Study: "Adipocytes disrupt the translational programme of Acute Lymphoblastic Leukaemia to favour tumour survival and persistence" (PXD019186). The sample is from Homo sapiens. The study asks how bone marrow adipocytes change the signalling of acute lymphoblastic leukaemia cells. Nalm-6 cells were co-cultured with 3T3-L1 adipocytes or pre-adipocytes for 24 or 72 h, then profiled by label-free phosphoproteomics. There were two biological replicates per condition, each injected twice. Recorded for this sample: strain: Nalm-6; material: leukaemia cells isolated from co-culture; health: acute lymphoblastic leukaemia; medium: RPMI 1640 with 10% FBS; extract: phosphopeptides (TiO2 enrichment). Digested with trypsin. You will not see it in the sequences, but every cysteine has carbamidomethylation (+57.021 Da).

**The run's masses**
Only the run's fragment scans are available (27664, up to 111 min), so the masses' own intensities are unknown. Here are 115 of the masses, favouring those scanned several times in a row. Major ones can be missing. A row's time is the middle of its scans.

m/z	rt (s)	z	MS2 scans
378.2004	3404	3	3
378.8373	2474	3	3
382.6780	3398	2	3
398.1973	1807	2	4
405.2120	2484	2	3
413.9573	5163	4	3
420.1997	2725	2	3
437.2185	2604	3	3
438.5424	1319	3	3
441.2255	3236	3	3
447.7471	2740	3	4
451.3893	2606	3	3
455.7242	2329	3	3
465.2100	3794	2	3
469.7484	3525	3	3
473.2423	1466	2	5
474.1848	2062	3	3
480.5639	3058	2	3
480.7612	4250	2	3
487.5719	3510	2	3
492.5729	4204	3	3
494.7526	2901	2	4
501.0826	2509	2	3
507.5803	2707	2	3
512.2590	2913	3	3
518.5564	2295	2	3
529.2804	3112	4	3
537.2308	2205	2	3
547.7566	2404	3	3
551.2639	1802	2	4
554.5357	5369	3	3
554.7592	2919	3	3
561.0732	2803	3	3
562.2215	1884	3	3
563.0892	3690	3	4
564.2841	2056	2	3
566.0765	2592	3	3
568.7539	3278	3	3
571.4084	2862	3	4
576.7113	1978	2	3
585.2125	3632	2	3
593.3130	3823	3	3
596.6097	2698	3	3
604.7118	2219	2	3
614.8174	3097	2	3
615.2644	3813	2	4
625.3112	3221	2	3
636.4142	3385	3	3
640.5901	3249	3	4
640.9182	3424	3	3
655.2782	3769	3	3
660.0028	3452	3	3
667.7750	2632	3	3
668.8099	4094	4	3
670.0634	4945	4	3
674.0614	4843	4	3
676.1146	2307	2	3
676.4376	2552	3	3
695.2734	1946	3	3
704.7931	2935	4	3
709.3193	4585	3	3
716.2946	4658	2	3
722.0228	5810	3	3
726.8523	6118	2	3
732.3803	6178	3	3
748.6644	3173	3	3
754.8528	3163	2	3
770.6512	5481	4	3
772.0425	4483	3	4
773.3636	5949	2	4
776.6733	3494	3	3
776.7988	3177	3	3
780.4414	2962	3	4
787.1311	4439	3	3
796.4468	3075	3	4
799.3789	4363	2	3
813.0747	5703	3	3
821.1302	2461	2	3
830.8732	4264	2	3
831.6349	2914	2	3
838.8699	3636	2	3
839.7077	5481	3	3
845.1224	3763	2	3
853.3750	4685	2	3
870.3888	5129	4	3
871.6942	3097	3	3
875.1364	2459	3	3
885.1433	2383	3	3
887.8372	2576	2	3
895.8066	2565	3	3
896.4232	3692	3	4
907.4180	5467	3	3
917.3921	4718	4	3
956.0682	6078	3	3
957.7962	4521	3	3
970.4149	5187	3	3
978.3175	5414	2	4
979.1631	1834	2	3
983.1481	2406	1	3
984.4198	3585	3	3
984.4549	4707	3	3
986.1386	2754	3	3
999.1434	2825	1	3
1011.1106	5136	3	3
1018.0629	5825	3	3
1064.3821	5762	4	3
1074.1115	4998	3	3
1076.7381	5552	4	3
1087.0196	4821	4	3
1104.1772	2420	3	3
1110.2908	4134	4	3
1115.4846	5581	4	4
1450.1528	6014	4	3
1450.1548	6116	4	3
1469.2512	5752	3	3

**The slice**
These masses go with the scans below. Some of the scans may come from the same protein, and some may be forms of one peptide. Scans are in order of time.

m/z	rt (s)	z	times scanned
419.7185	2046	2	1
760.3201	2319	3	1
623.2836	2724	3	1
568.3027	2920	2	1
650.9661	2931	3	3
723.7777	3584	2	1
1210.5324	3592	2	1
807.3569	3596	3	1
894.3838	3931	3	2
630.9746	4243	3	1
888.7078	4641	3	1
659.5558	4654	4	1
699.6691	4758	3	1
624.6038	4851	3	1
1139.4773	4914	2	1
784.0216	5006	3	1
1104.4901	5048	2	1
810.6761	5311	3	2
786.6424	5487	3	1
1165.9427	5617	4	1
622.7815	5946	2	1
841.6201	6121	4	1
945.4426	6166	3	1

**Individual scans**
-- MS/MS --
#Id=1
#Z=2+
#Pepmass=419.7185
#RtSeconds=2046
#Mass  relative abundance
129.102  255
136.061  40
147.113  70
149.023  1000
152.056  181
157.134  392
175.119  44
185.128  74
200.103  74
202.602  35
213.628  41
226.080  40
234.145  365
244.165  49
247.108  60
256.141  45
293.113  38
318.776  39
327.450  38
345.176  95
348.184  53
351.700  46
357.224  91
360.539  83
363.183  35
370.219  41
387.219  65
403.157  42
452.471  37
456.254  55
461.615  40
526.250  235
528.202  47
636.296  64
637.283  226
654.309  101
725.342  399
Putative peptide: LAQYESK 98%
Peak assignments: 129.102 is y1-H2O, 147.113 is y1, 157.134 is a2, 185.128 is b2, 200.103 is AQ internal, 234.145 is y2, 293.113 is YE internal, 345.176 is y3-H2O, 363.183 is y3, 526.250 is y4, 636.296 is y5-H2O, 637.283 is y5-NH3, 654.309 is y5, 725.342 is y6

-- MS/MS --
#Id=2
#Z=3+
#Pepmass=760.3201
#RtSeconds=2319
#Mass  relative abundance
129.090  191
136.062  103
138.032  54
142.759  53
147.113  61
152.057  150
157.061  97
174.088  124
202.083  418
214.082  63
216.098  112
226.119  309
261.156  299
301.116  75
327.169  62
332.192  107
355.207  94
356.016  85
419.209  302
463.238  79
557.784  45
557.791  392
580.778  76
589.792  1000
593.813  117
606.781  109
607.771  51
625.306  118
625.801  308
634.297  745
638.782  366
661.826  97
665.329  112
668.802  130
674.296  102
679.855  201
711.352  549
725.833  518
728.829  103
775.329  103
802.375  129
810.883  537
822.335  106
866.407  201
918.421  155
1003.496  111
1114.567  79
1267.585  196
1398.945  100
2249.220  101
Putative peptide: NSGSSQGLGGS(ph)PGSHSHTTMANK 99%
Peak assignments: 147.113 is y1, 174.088 is a2, 202.083 is b2, 261.156 is y2, 332.192 is y3, 463.238 is y4, 634.297 is y12^2, 665.329 is y6, 668.802 is y13-H3PO4^2, 725.833 is y15-H3PO4^2, 802.375 is y7, 810.883 is y17-H3PO4^2, 918.421 is y19-H3PO4^2, 1267.585 is y12

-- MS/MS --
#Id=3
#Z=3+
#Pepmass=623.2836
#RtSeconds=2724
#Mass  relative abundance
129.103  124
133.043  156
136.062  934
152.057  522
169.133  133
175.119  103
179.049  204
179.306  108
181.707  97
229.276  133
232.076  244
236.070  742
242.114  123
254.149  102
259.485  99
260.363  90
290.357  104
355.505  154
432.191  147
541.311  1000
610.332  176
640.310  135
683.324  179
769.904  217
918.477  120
Putative peptide: ACTGLSGPGSGSKS(ph)PPATR 85%; else something else 15%
Peak assignments: 133.043 is imm. C(cam), 175.119 is y1, 232.076 is b2, 242.114 is SGP internal, 432.191 is CTGL internal, 541.311 is y5, 610.332 is y6-H3PO4, 683.324 is y14^2, 769.904 is y17-H3PO4^2

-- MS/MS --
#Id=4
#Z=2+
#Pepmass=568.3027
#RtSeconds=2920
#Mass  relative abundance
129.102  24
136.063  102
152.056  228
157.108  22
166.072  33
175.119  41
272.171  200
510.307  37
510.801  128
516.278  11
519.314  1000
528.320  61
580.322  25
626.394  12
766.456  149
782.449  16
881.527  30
Putative peptide: RVVLASAS(ph)PR 95%
Peak assignments: 157.108 is y1-H2O, 175.119 is y1, 272.171 is y2, 519.314 is prec-H3PO4^2, 626.394 is b6, 766.456 is b8-H3PO4, 782.449 is y8-H3PO4, 881.527 is y9-H3PO4

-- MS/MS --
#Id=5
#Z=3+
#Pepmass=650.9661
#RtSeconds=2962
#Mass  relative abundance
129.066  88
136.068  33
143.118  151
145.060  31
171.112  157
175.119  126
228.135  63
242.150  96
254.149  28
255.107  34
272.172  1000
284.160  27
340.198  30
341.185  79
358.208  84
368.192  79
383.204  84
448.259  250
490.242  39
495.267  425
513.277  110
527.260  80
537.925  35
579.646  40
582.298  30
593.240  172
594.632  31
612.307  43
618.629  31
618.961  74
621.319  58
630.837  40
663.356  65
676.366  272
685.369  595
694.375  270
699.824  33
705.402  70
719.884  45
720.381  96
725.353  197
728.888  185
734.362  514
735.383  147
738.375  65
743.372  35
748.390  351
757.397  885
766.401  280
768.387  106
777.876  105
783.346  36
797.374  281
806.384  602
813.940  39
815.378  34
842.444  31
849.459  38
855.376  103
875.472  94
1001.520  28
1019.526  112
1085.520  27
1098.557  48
Putative peptide: AGLGSPERPPKT(ph)SPGS(ph)PR 60%; else AGLGSPERPPKTS(ph)PGS(ph)PR 35%
Peak assignments (top candidate): 129.066 is b2, 175.119 is y1, 228.135 is GLG internal, 242.150 is b3, 272.172 is y2, 368.192 is b5-H2O, 383.204 is PER internal, 495.267 is y5-H3PO4, 582.298 is y6-H3PO4, 593.240 is y5, 621.319 is y11-H3PO4^2, 630.837 is b13-H3PO4^2, 705.402 is PERPPK internal, 734.362 is y13-H3PO4^2, 777.876 is y14-H3PO4^2, 783.346 is y13^2, 806.384 is y15-H3PO4^2, 855.376 is y15^2, 1085.520 is y10-H3PO4

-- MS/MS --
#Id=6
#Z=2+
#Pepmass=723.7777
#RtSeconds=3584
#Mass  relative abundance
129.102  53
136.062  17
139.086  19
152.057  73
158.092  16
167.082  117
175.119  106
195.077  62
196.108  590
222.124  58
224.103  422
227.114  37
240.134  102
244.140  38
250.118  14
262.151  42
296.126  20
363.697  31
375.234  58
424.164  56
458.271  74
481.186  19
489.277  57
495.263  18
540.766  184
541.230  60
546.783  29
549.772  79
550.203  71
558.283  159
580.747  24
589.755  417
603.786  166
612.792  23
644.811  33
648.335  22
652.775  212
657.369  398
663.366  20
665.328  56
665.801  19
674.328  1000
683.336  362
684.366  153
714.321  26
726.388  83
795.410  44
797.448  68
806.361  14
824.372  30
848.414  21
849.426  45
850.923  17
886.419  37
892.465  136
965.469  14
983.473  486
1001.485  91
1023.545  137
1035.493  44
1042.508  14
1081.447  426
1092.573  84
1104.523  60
Putative peptide: TS(ph)PPCS(ph)PANLSR 80%; else T(ph)SPPCS(ph)PANLSR 20%
Peak assignments (top candidate): 158.092 is y1-NH3, 175.119 is y1, 244.140 is y2-H2O, 262.151 is y2, 363.697 is y7-H3PO4^2, 375.234 is y3, 489.277 is y4, 540.766 is y10-H3PO4^2, 541.230 is y9^2, 580.747 is y10-H2O^2, 589.755 is y10^2, 657.369 is y6, 726.388 is y7-H3PO4, 806.361 is y7-H2O, 824.372 is y7, 886.419 is y8-H3PO4, 983.473 is y9-H3PO4, 1081.447 is y9

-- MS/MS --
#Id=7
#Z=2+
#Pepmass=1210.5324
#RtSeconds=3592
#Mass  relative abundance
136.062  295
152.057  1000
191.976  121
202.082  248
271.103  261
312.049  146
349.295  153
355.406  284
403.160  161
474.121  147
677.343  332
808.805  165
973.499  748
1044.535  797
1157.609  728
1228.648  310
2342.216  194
Putative peptide: KSVSTSSPAGAAIASTSGASNNSSS(ph)N 55%; else KSVSTSSPAGAAIASTSGASNNS(ph)SSN 10%; else KSVSTSSPAGAAIASTSGASNNSS(ph)SN 10%; else KSVSTSSPAGAAIASTSGAS(ph)NNSSSN 5%; else something else 20%
Peak assignments (top candidate): 202.082 is y2-H3PO4, 474.121 is y4, 677.343 is b7, 973.499 is b11, 1044.535 is b12, 1157.609 is b13, 1228.648 is b14

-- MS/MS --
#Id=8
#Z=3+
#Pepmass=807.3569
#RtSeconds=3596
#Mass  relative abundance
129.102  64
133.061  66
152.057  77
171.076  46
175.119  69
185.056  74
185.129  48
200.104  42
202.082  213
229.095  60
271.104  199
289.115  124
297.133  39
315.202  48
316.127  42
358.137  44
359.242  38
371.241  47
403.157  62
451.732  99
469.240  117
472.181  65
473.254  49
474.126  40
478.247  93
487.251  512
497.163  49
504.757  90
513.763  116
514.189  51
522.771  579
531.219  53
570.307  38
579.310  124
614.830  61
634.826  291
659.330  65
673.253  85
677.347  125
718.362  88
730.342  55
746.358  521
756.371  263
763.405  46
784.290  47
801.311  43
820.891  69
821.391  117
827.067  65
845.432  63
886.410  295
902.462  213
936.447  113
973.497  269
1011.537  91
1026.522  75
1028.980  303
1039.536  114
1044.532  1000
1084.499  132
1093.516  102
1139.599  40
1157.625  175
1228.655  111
Putative peptide: KSVSTSSPAGAAIASTSGASNNSSS(ph)N 60%; else KSVSTSSPAGAAIASTSGASNNSS(ph)SN 10%; else KSVSTSSPAGAAIASTS(ph)GASNNSSSN 5%; else something else 25%
Peak assignments (top candidate): 133.061 is y1, 185.129 is AI internal, 200.104 is AGA internal, 202.082 is y2-H3PO4, 229.095 is NN internal, 289.115 is y3-H3PO4, 315.202 is b3, 316.127 is SNN internal, 403.157 is SNNS internal, 451.732 is b10^2, 474.126 is y4, 478.247 is b11-H2O^2, 487.251 is b11^2, 513.763 is b12-H2O^2, 522.771 is b12^2, 570.307 is b13-H2O^2, 579.310 is b13^2, 614.830 is b14^2, 659.330 is b7-H2O, 677.347 is b7, 845.432 is b9, 902.462 is b10, 973.497 is b11, 1026.522 is b12-H2O, 1044.532 is b12, 1139.599 is b13-H2O, 1157.625 is b13, 1228.655 is b14

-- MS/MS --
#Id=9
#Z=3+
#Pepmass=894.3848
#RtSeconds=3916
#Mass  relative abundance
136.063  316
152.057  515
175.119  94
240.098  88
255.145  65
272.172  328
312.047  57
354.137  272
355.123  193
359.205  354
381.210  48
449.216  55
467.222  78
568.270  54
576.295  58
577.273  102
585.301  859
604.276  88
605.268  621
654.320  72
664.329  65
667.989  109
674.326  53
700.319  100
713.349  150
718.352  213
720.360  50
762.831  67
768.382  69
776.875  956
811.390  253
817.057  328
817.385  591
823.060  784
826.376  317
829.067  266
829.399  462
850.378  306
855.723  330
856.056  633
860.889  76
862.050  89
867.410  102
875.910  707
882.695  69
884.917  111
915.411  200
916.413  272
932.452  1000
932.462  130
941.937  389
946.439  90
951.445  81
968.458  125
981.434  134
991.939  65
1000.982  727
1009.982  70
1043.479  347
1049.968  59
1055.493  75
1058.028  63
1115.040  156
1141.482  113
Putative peptide: QQDLHLES(ph)PQRQPEYS(ph)PESPR 99%
Peak assignments: 175.119 is y1, 240.098 is b2-NH3, 255.145 is y2-NH3, 272.172 is y2, 354.137 is b3-H2O, 355.123 is b3-NH3, 359.205 is y3, 467.222 is b4-H2O, 568.270 is y5-NH3, 585.301 is y5, 604.276 is b5-H2O, 605.268 is b5-NH3, 654.320 is y6-H3PO4, 664.329 is y11-H3PO4^2, 718.352 is b6-NH3, 776.875 is y13-H3PO4^2, 817.385 is y7-H3PO4, 946.439 is y8-H3PO4, 981.434 is y16-H3PO4^2, 1043.479 is y9-H3PO4, 1049.968 is y17-H3PO4^2

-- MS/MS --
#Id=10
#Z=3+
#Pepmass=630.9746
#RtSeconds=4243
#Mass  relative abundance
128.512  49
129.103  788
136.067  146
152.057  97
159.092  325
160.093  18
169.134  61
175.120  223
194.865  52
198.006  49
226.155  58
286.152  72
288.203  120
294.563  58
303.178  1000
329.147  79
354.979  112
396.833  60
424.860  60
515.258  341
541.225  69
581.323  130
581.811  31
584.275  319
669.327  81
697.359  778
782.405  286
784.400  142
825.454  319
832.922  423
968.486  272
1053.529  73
Putative peptide: KPSGSPDLWKLS(ph)PDQR 99%
Peak assignments: 159.092 is imm. W, 160.093 is imm. W+i, 175.120 is y1, 226.155 is b2, 286.152 is y2-NH3, 303.178 is y2, 329.147 is PSGS internal, 515.258 is y4, 541.225 is PSGSPD internal, 584.275 is y5-H3PO4, 669.327 is b7, 697.359 is y6-H3PO4, 782.405 is b8, 784.400 is y14-H3PO4^2, 825.454 is y7-H3PO4, 832.922 is y15-H3PO4^2, 968.486 is b9

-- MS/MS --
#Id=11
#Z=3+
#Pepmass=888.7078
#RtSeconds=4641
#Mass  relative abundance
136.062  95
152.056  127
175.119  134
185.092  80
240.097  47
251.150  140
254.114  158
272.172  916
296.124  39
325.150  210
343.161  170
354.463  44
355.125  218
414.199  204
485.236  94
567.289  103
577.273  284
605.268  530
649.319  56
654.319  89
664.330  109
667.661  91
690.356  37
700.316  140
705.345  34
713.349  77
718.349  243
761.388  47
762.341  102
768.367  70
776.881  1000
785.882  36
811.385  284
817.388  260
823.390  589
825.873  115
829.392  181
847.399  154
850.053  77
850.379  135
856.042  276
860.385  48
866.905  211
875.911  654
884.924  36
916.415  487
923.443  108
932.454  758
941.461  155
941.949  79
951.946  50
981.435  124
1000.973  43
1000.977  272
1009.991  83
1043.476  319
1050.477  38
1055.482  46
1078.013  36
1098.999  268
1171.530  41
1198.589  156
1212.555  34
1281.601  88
Putative peptide: (pyro)-QQDLHLES(ph)PQRQPEYSPES(ph)PR 70%; else (pyro)-QQDLHLES(ph)PQRQPEYS(ph)PESPR 25%
Peak assignments (top candidate): 175.119 is y1, 185.092 is SP internal, 240.097 is b2, 251.150 is LH internal, 272.172 is y2, 355.125 is b3, 567.289 is y5-H3PO4, 577.273 is a5, 605.268 is b5, 649.319 is b11-H3PO4^2, 654.319 is y6-H3PO4, 664.330 is y11-H3PO4^2, 690.356 is a6, 713.349 is b12-H3PO4^2, 718.349 is b6, 762.341 is b12^2, 776.881 is y13-H3PO4^2, 817.388 is y7-H3PO4, 825.873 is y13^2, 829.392 is b7-H2O, 847.399 is b7, 856.042 is prec-H3PO4^3, 860.385 is y14-H3PO4^2, 916.415 is b8-H3PO4, 981.435 is y16-H3PO4^2, 1043.476 is y9-H3PO4, 1171.530 is y10-H3PO4

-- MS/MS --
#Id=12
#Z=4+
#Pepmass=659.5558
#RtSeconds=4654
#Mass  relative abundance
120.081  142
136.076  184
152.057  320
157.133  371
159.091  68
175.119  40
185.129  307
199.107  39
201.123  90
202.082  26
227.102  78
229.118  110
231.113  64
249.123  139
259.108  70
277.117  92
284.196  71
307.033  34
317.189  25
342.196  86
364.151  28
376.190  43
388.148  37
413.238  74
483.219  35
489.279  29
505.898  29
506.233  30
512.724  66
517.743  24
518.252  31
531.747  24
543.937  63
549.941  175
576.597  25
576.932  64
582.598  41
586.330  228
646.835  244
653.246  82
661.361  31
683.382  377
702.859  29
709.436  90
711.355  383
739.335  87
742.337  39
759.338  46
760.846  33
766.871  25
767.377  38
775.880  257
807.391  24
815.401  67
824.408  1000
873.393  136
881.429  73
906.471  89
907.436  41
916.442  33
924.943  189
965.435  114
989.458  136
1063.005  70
Putative peptide: ALVEFESNPEETREPGS(ph)PPSVQR 95%
Peak assignments: 120.081 is imm. F, 157.133 is a2, 175.119 is y1, 185.129 is b2, 199.107 is PE-CO internal, 201.123 is VE-CO internal, 202.082 is SN internal, 227.102 is PE internal, 229.118 is VE internal, 249.123 is EF-CO internal, 259.108 is EF-H2O internal, 277.117 is EF internal, 284.196 is b3, 342.196 is y6^2, 364.151 is FES internal, 413.238 is b4, 489.279 is y4, 582.598 is y15^3, 586.330 is y5, 646.835 is y12-H3PO4^2, 683.382 is y6, 711.355 is y13-H3PO4^2, 742.337 is PEETRE internal, 775.880 is y14-H3PO4^2, 824.408 is y15-H3PO4^2, 873.393 is y15^2, 881.429 is y16-H3PO4^2, 906.471 is y9-H3PO4, 924.943 is y17-H3PO4^2, 989.458 is y18-H3PO4^2, 1063.005 is y19-H3PO4^2

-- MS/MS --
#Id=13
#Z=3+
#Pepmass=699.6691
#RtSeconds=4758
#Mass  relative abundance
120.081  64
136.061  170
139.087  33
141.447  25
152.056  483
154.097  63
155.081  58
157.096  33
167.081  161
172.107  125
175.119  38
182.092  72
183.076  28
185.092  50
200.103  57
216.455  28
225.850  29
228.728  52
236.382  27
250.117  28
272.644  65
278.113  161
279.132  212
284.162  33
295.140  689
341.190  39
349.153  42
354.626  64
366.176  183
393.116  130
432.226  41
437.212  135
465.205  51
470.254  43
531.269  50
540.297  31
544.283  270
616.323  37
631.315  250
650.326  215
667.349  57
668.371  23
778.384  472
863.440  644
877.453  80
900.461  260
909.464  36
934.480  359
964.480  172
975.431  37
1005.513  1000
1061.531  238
Putative peptide: QAPFRS(ph)PTAPSVFSPTGNR 70%; else QAPFRSPT(ph)APSVFSPTGNR 20%
Peak assignments (top candidate): 120.081 is imm. F, 172.107 is a2, 175.119 is y1, 182.092 is b2-H2O, 183.076 is b2-NH3, 200.103 is b2, 272.644 is y5^2, 284.162 is PSV internal, 531.269 is y10^2, 544.283 is y5, 631.315 is y6, 778.384 is y7, 877.453 is y8, 900.461 is y17-H3PO4^2, 964.480 is y9, 1061.531 is y10

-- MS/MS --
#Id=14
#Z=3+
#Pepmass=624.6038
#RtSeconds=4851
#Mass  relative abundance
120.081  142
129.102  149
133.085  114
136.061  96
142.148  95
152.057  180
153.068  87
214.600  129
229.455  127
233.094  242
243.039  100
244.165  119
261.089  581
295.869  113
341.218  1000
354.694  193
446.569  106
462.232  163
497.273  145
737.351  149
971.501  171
Putative peptide: MEIGDTLSTAEESS(ph)PPK 65%; else MEIGDTLSTAEES(ph)SPPK 15%; else something else 20%
Peak assignments (top candidate): 129.102 is y1-H2O, 233.094 is a2, 244.165 is y2, 261.089 is b2, 341.218 is y3, 497.273 is y5-H3PO4

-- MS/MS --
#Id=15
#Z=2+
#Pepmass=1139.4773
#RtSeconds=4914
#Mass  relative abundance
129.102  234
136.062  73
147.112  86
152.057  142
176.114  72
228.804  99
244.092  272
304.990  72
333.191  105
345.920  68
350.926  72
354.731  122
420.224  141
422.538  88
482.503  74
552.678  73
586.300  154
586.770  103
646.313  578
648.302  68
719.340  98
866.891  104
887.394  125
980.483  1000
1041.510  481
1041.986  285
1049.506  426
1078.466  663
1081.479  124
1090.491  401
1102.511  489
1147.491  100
Putative peptide: SSSVSPSSWKS(ph)PPAS(ph)PESWK 80%; else something else 20%
Peak assignments: 129.102 is y1-H2O, 147.112 is y1, 244.092 is b3-H2O, 333.191 is y2, 420.224 is y3, 586.300 is PSSWK internal, 646.313 is y5, 866.891 is y15-H3PO4^2, 887.394 is b9-H2O, 980.483 is y9-H3PO4, 1078.466 is y9, 1090.491 is prec-H3PO4^2, 1102.511 is b11-H3PO4, 1147.491 is y10-H3PO4

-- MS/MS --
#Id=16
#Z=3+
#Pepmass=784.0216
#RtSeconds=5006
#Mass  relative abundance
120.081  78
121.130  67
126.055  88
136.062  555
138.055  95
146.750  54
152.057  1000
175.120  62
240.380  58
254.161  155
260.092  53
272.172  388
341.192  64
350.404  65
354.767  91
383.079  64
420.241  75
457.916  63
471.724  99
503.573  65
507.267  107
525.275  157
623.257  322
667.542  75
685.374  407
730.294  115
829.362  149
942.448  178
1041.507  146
Putative peptide: RPPS(ph)PDVIVLSDNEQPSS(ph)PR 95%
Peak assignments: 175.120 is y1, 254.161 is b2, 272.172 is y2, 341.192 is y3-H3PO4, 420.241 is b4-H3PO4, 471.724 is b8^2, 525.275 is y5-H3PO4, 623.257 is y5, 730.294 is b6, 829.362 is b7, 942.448 is b8, 1041.507 is b9

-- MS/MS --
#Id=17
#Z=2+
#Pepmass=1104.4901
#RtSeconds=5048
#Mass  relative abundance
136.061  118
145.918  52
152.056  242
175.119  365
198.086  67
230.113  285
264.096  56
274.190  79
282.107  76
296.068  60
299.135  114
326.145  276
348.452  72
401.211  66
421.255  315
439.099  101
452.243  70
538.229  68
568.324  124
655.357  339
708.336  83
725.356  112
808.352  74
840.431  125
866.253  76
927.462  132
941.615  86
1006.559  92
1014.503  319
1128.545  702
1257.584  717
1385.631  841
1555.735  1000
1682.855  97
Putative peptide: TQS(ph)QQGLQENSSGQSFFVR 98%
Peak assignments: 175.119 is y1, 230.113 is b2, 274.190 is y2, 299.135 is b3-H3PO4, 421.255 is y3, 568.324 is y4, 655.357 is y5, 725.356 is b7-H3PO4, 840.431 is y7, 927.462 is y8, 1014.503 is y9, 1128.545 is y10, 1257.584 is y11, 1385.631 is y12, 1555.735 is y14

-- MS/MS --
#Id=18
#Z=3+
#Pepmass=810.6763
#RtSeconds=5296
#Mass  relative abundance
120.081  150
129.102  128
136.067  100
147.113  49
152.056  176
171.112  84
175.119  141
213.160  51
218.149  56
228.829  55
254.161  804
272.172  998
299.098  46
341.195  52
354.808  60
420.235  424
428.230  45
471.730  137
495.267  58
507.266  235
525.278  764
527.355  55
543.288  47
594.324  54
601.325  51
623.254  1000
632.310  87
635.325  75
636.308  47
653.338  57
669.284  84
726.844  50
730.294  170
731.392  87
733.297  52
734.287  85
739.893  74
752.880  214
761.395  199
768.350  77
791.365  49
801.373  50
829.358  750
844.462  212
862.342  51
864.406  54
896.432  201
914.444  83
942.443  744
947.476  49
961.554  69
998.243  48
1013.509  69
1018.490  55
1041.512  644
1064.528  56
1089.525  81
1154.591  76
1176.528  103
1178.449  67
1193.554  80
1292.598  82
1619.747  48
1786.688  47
Relative to scan 16, this peptide measures about 79.96 Da heavier. The peaks in common include scan 16's b6, b7, b8, b8^2, b9, y1, y2 and y5.
Putative peptide: RPPS(ph)PDVIVLS(ph)DNEQPSS(ph)PR 95%
Peak assignments: 175.119 is y1, 213.160 is VI internal, 254.161 is b2, 272.172 is y2, 341.195 is y3-H3PO4, 420.235 is b4-H3PO4, 471.730 is b8^2, 525.278 is y5-H3PO4, 623.254 is y5, 632.310 is b6-H3PO4, 653.338 is y6-H3PO4, 726.844 is b13-H3PO4^2, 730.294 is b6, 733.297 is y6-H2O, 734.287 is y6-NH3, 791.365 is b14-H3PO4^2, 829.358 is b7, 844.462 is b8-H3PO4, 862.342 is y7-H2O, 914.444 is a8, 942.443 is b8, 1041.512 is b9, 1154.591 is b10, 1178.449 is y10-H3PO4

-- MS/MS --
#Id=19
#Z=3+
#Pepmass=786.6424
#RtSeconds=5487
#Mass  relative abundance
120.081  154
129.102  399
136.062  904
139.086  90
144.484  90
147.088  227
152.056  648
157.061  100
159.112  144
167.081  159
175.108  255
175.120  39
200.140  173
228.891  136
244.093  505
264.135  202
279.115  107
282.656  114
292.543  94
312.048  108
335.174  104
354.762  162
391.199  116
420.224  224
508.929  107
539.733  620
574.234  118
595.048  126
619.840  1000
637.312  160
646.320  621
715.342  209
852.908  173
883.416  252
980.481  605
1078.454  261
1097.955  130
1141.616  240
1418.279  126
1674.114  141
Putative peptide: SS(ph)SVS(ph)PSSWKSPPAS(ph)PESWK 15%; else SSSVS(ph)PSSWKS(ph)PPAS(ph)PESWK 10%; else S(ph)SSVS(ph)PSSWKSPPAS(ph)PESWK 10%; else SS(ph)SVSPSSWKS(ph)PPAS(ph)PESWK 10%; else something else 55%
Peak assignments (top candidate): 129.102 is y1-H2O, 157.061 is b2-H3PO4, 244.093 is b3-H3PO4, 420.224 is y3, 539.733 is y9^2, 574.234 is y10-H2O^2, 646.320 is y5, 715.342 is y6-H3PO4, 883.416 is y8-H3PO4, 980.481 is y9-H3PO4, 1078.454 is y9

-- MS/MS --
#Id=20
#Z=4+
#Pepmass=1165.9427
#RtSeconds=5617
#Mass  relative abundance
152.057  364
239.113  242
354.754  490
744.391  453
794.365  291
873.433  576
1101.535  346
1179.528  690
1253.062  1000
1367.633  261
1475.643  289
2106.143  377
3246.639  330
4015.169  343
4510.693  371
Putative peptide: HTTQMS(ph)DEEEDDDGCDLFADS(ph)EKEEEDIEDIEENTRPK 30%; else HTT(ph)QMSDEEEDDDGCDLFADS(ph)EKEEEDIEDIEENTRPK 25%; else something else 45%
Peak assignments (top candidate): 239.113 is b2, 744.391 is y6, 794.365 is y13^2, 873.433 is y7, 1101.535 is y9, 1179.528 is y20-H3PO4^2, 1253.062 is y21-H3PO4^2, 1475.643 is y25-H3PO4^2

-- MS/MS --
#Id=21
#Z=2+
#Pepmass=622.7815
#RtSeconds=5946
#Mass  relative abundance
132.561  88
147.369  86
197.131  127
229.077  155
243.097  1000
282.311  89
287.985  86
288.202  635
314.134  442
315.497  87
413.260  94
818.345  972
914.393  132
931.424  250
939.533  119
Putative peptide: (ac)-AEAITY(ph)ADLR 85%; else something else 15%
Peak assignments: 243.097 is b2, 288.202 is y2, 314.134 is b3, 818.345 is y6, 914.393 is y7-NH3, 931.424 is y7

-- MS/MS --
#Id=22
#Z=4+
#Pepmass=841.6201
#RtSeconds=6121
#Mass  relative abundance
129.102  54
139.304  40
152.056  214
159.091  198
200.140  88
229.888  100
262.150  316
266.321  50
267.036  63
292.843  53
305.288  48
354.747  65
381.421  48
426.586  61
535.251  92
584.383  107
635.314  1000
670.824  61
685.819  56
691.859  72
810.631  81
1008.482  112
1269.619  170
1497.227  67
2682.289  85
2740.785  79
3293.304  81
Putative peptide: KASALLFS(ph)S(ph)DEEDQWNIPASQTHLASDSR 45%; else KAS(ph)ALLFSS(ph)DEEDQWNIPASQTHLASDSR 5%; else KAS(ph)ALLFS(ph)SDEEDQWNIPASQTHLASDSR 5%; else something else 45%
Peak assignments (top candidate): 159.091 is imm. W, 200.140 is b2, 262.150 is y2, 535.251 is y5, 584.383 is b6, 635.314 is y12^2, 691.859 is y13^2, 1269.619 is y12

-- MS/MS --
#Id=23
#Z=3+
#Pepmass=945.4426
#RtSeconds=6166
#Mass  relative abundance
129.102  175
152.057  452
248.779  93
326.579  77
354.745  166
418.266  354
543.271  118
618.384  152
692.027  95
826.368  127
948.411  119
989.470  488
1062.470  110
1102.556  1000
Putative peptide: LKEEDMAMNAQQDNILY(ph)QTVTGLK isolated at M+1 85%; else something else 15%
Peak assignments: 129.102 is y1-H2O, 418.266 is y4, 543.271 is y9-NH3^2, 618.384 is y6, 948.411 is b8, 989.470 is y8, 1062.470 is b9, 1102.556 is y9

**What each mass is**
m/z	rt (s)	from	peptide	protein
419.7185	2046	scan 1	LAQYESK	EEF1B2
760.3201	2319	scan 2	NSGSSQGLGGS(ph)PGSHSHTTMANK	SH3BP1 (or a close relative)
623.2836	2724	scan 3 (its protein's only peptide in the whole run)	ACTGLSGPGSGSKS(ph)PPATR	CIC (rests on one peptide)
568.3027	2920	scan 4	RVVLASAS(ph)PR	ASMTL
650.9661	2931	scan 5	AGLGSPERPPKT(ph)SPGS(ph)PR (site uncertain)	CCDC86
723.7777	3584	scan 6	TS(ph)PPCS(ph)PANLSR (site uncertain)	PCYT1A
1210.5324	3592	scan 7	KSVSTSSPAGAAIASTSGASNNSSS(ph)N (uncertain)	TLK2, if the peptide is right
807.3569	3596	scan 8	KSVSTSSPAGAAIASTSGASNNSSS(ph)N (uncertain)	TLK2, if the peptide is right
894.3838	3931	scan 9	QQDLHLES(ph)PQRQPEYS(ph)PESPR	CCDC86
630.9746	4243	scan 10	KPSGSPDLWKLS(ph)PDQR	CHAMP1
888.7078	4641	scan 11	(pyro)-QQDLHLES(ph)PQRQPEYSPES(ph)PR (site uncertain)	CCDC86
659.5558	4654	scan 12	ALVEFESNPEETREPGS(ph)PPSVQR	CCDC86
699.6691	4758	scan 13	QAPFRS(ph)PTAPSVFSPTGNR (site uncertain)	NELFA
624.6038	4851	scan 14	MEIGDTLSTAEESS(ph)PPK (site uncertain)	SETD2
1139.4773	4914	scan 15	SSSVSPSSWKS(ph)PPAS(ph)PESWK (uncertain)	CHAMP1, if the peptide is right
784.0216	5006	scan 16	RPPS(ph)PDVIVLSDNEQPSS(ph)PR	GATAD2A
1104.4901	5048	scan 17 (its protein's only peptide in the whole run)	TQS(ph)QQGLQENSSGQSFFVR	CD22 (rests on one peptide)
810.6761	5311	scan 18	RPPS(ph)PDVIVLS(ph)DNEQPSS(ph)PR	GATAD2A
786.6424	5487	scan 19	SS(ph)SVS(ph)PSSWKSPPAS(ph)PESWK (only a guess)	CHAMP1, if the peptide is right
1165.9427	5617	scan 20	HTTQMS(ph)DEEEDDDGCDLFADS(ph)EKEEEDIEDIEENTRPK (only a guess)	WASHC2A (or a close relative), if the peptide is right
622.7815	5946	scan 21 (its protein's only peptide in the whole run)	(ac)-AEAITY(ph)ADLR	CD72 (rests on one peptide)
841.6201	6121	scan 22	KASALLFS(ph)S(ph)DEEDQWNIPASQTHLASDSR (only a guess)	WASHC2A (or a close relative), if the peptide is right
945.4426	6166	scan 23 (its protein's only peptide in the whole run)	LKEEDMAMNAQQDNILY(ph)QTVTGLK isolated at M+1	RIOK1 (rests on one peptide)

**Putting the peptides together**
- Scans 5, 9, 11 and 12: 3 peptides of Coiled-coil domain-containing protein 86 (CCDC86, Q9H6F5). These scans cover residues 31-71 and 95-115 of its 360 residues.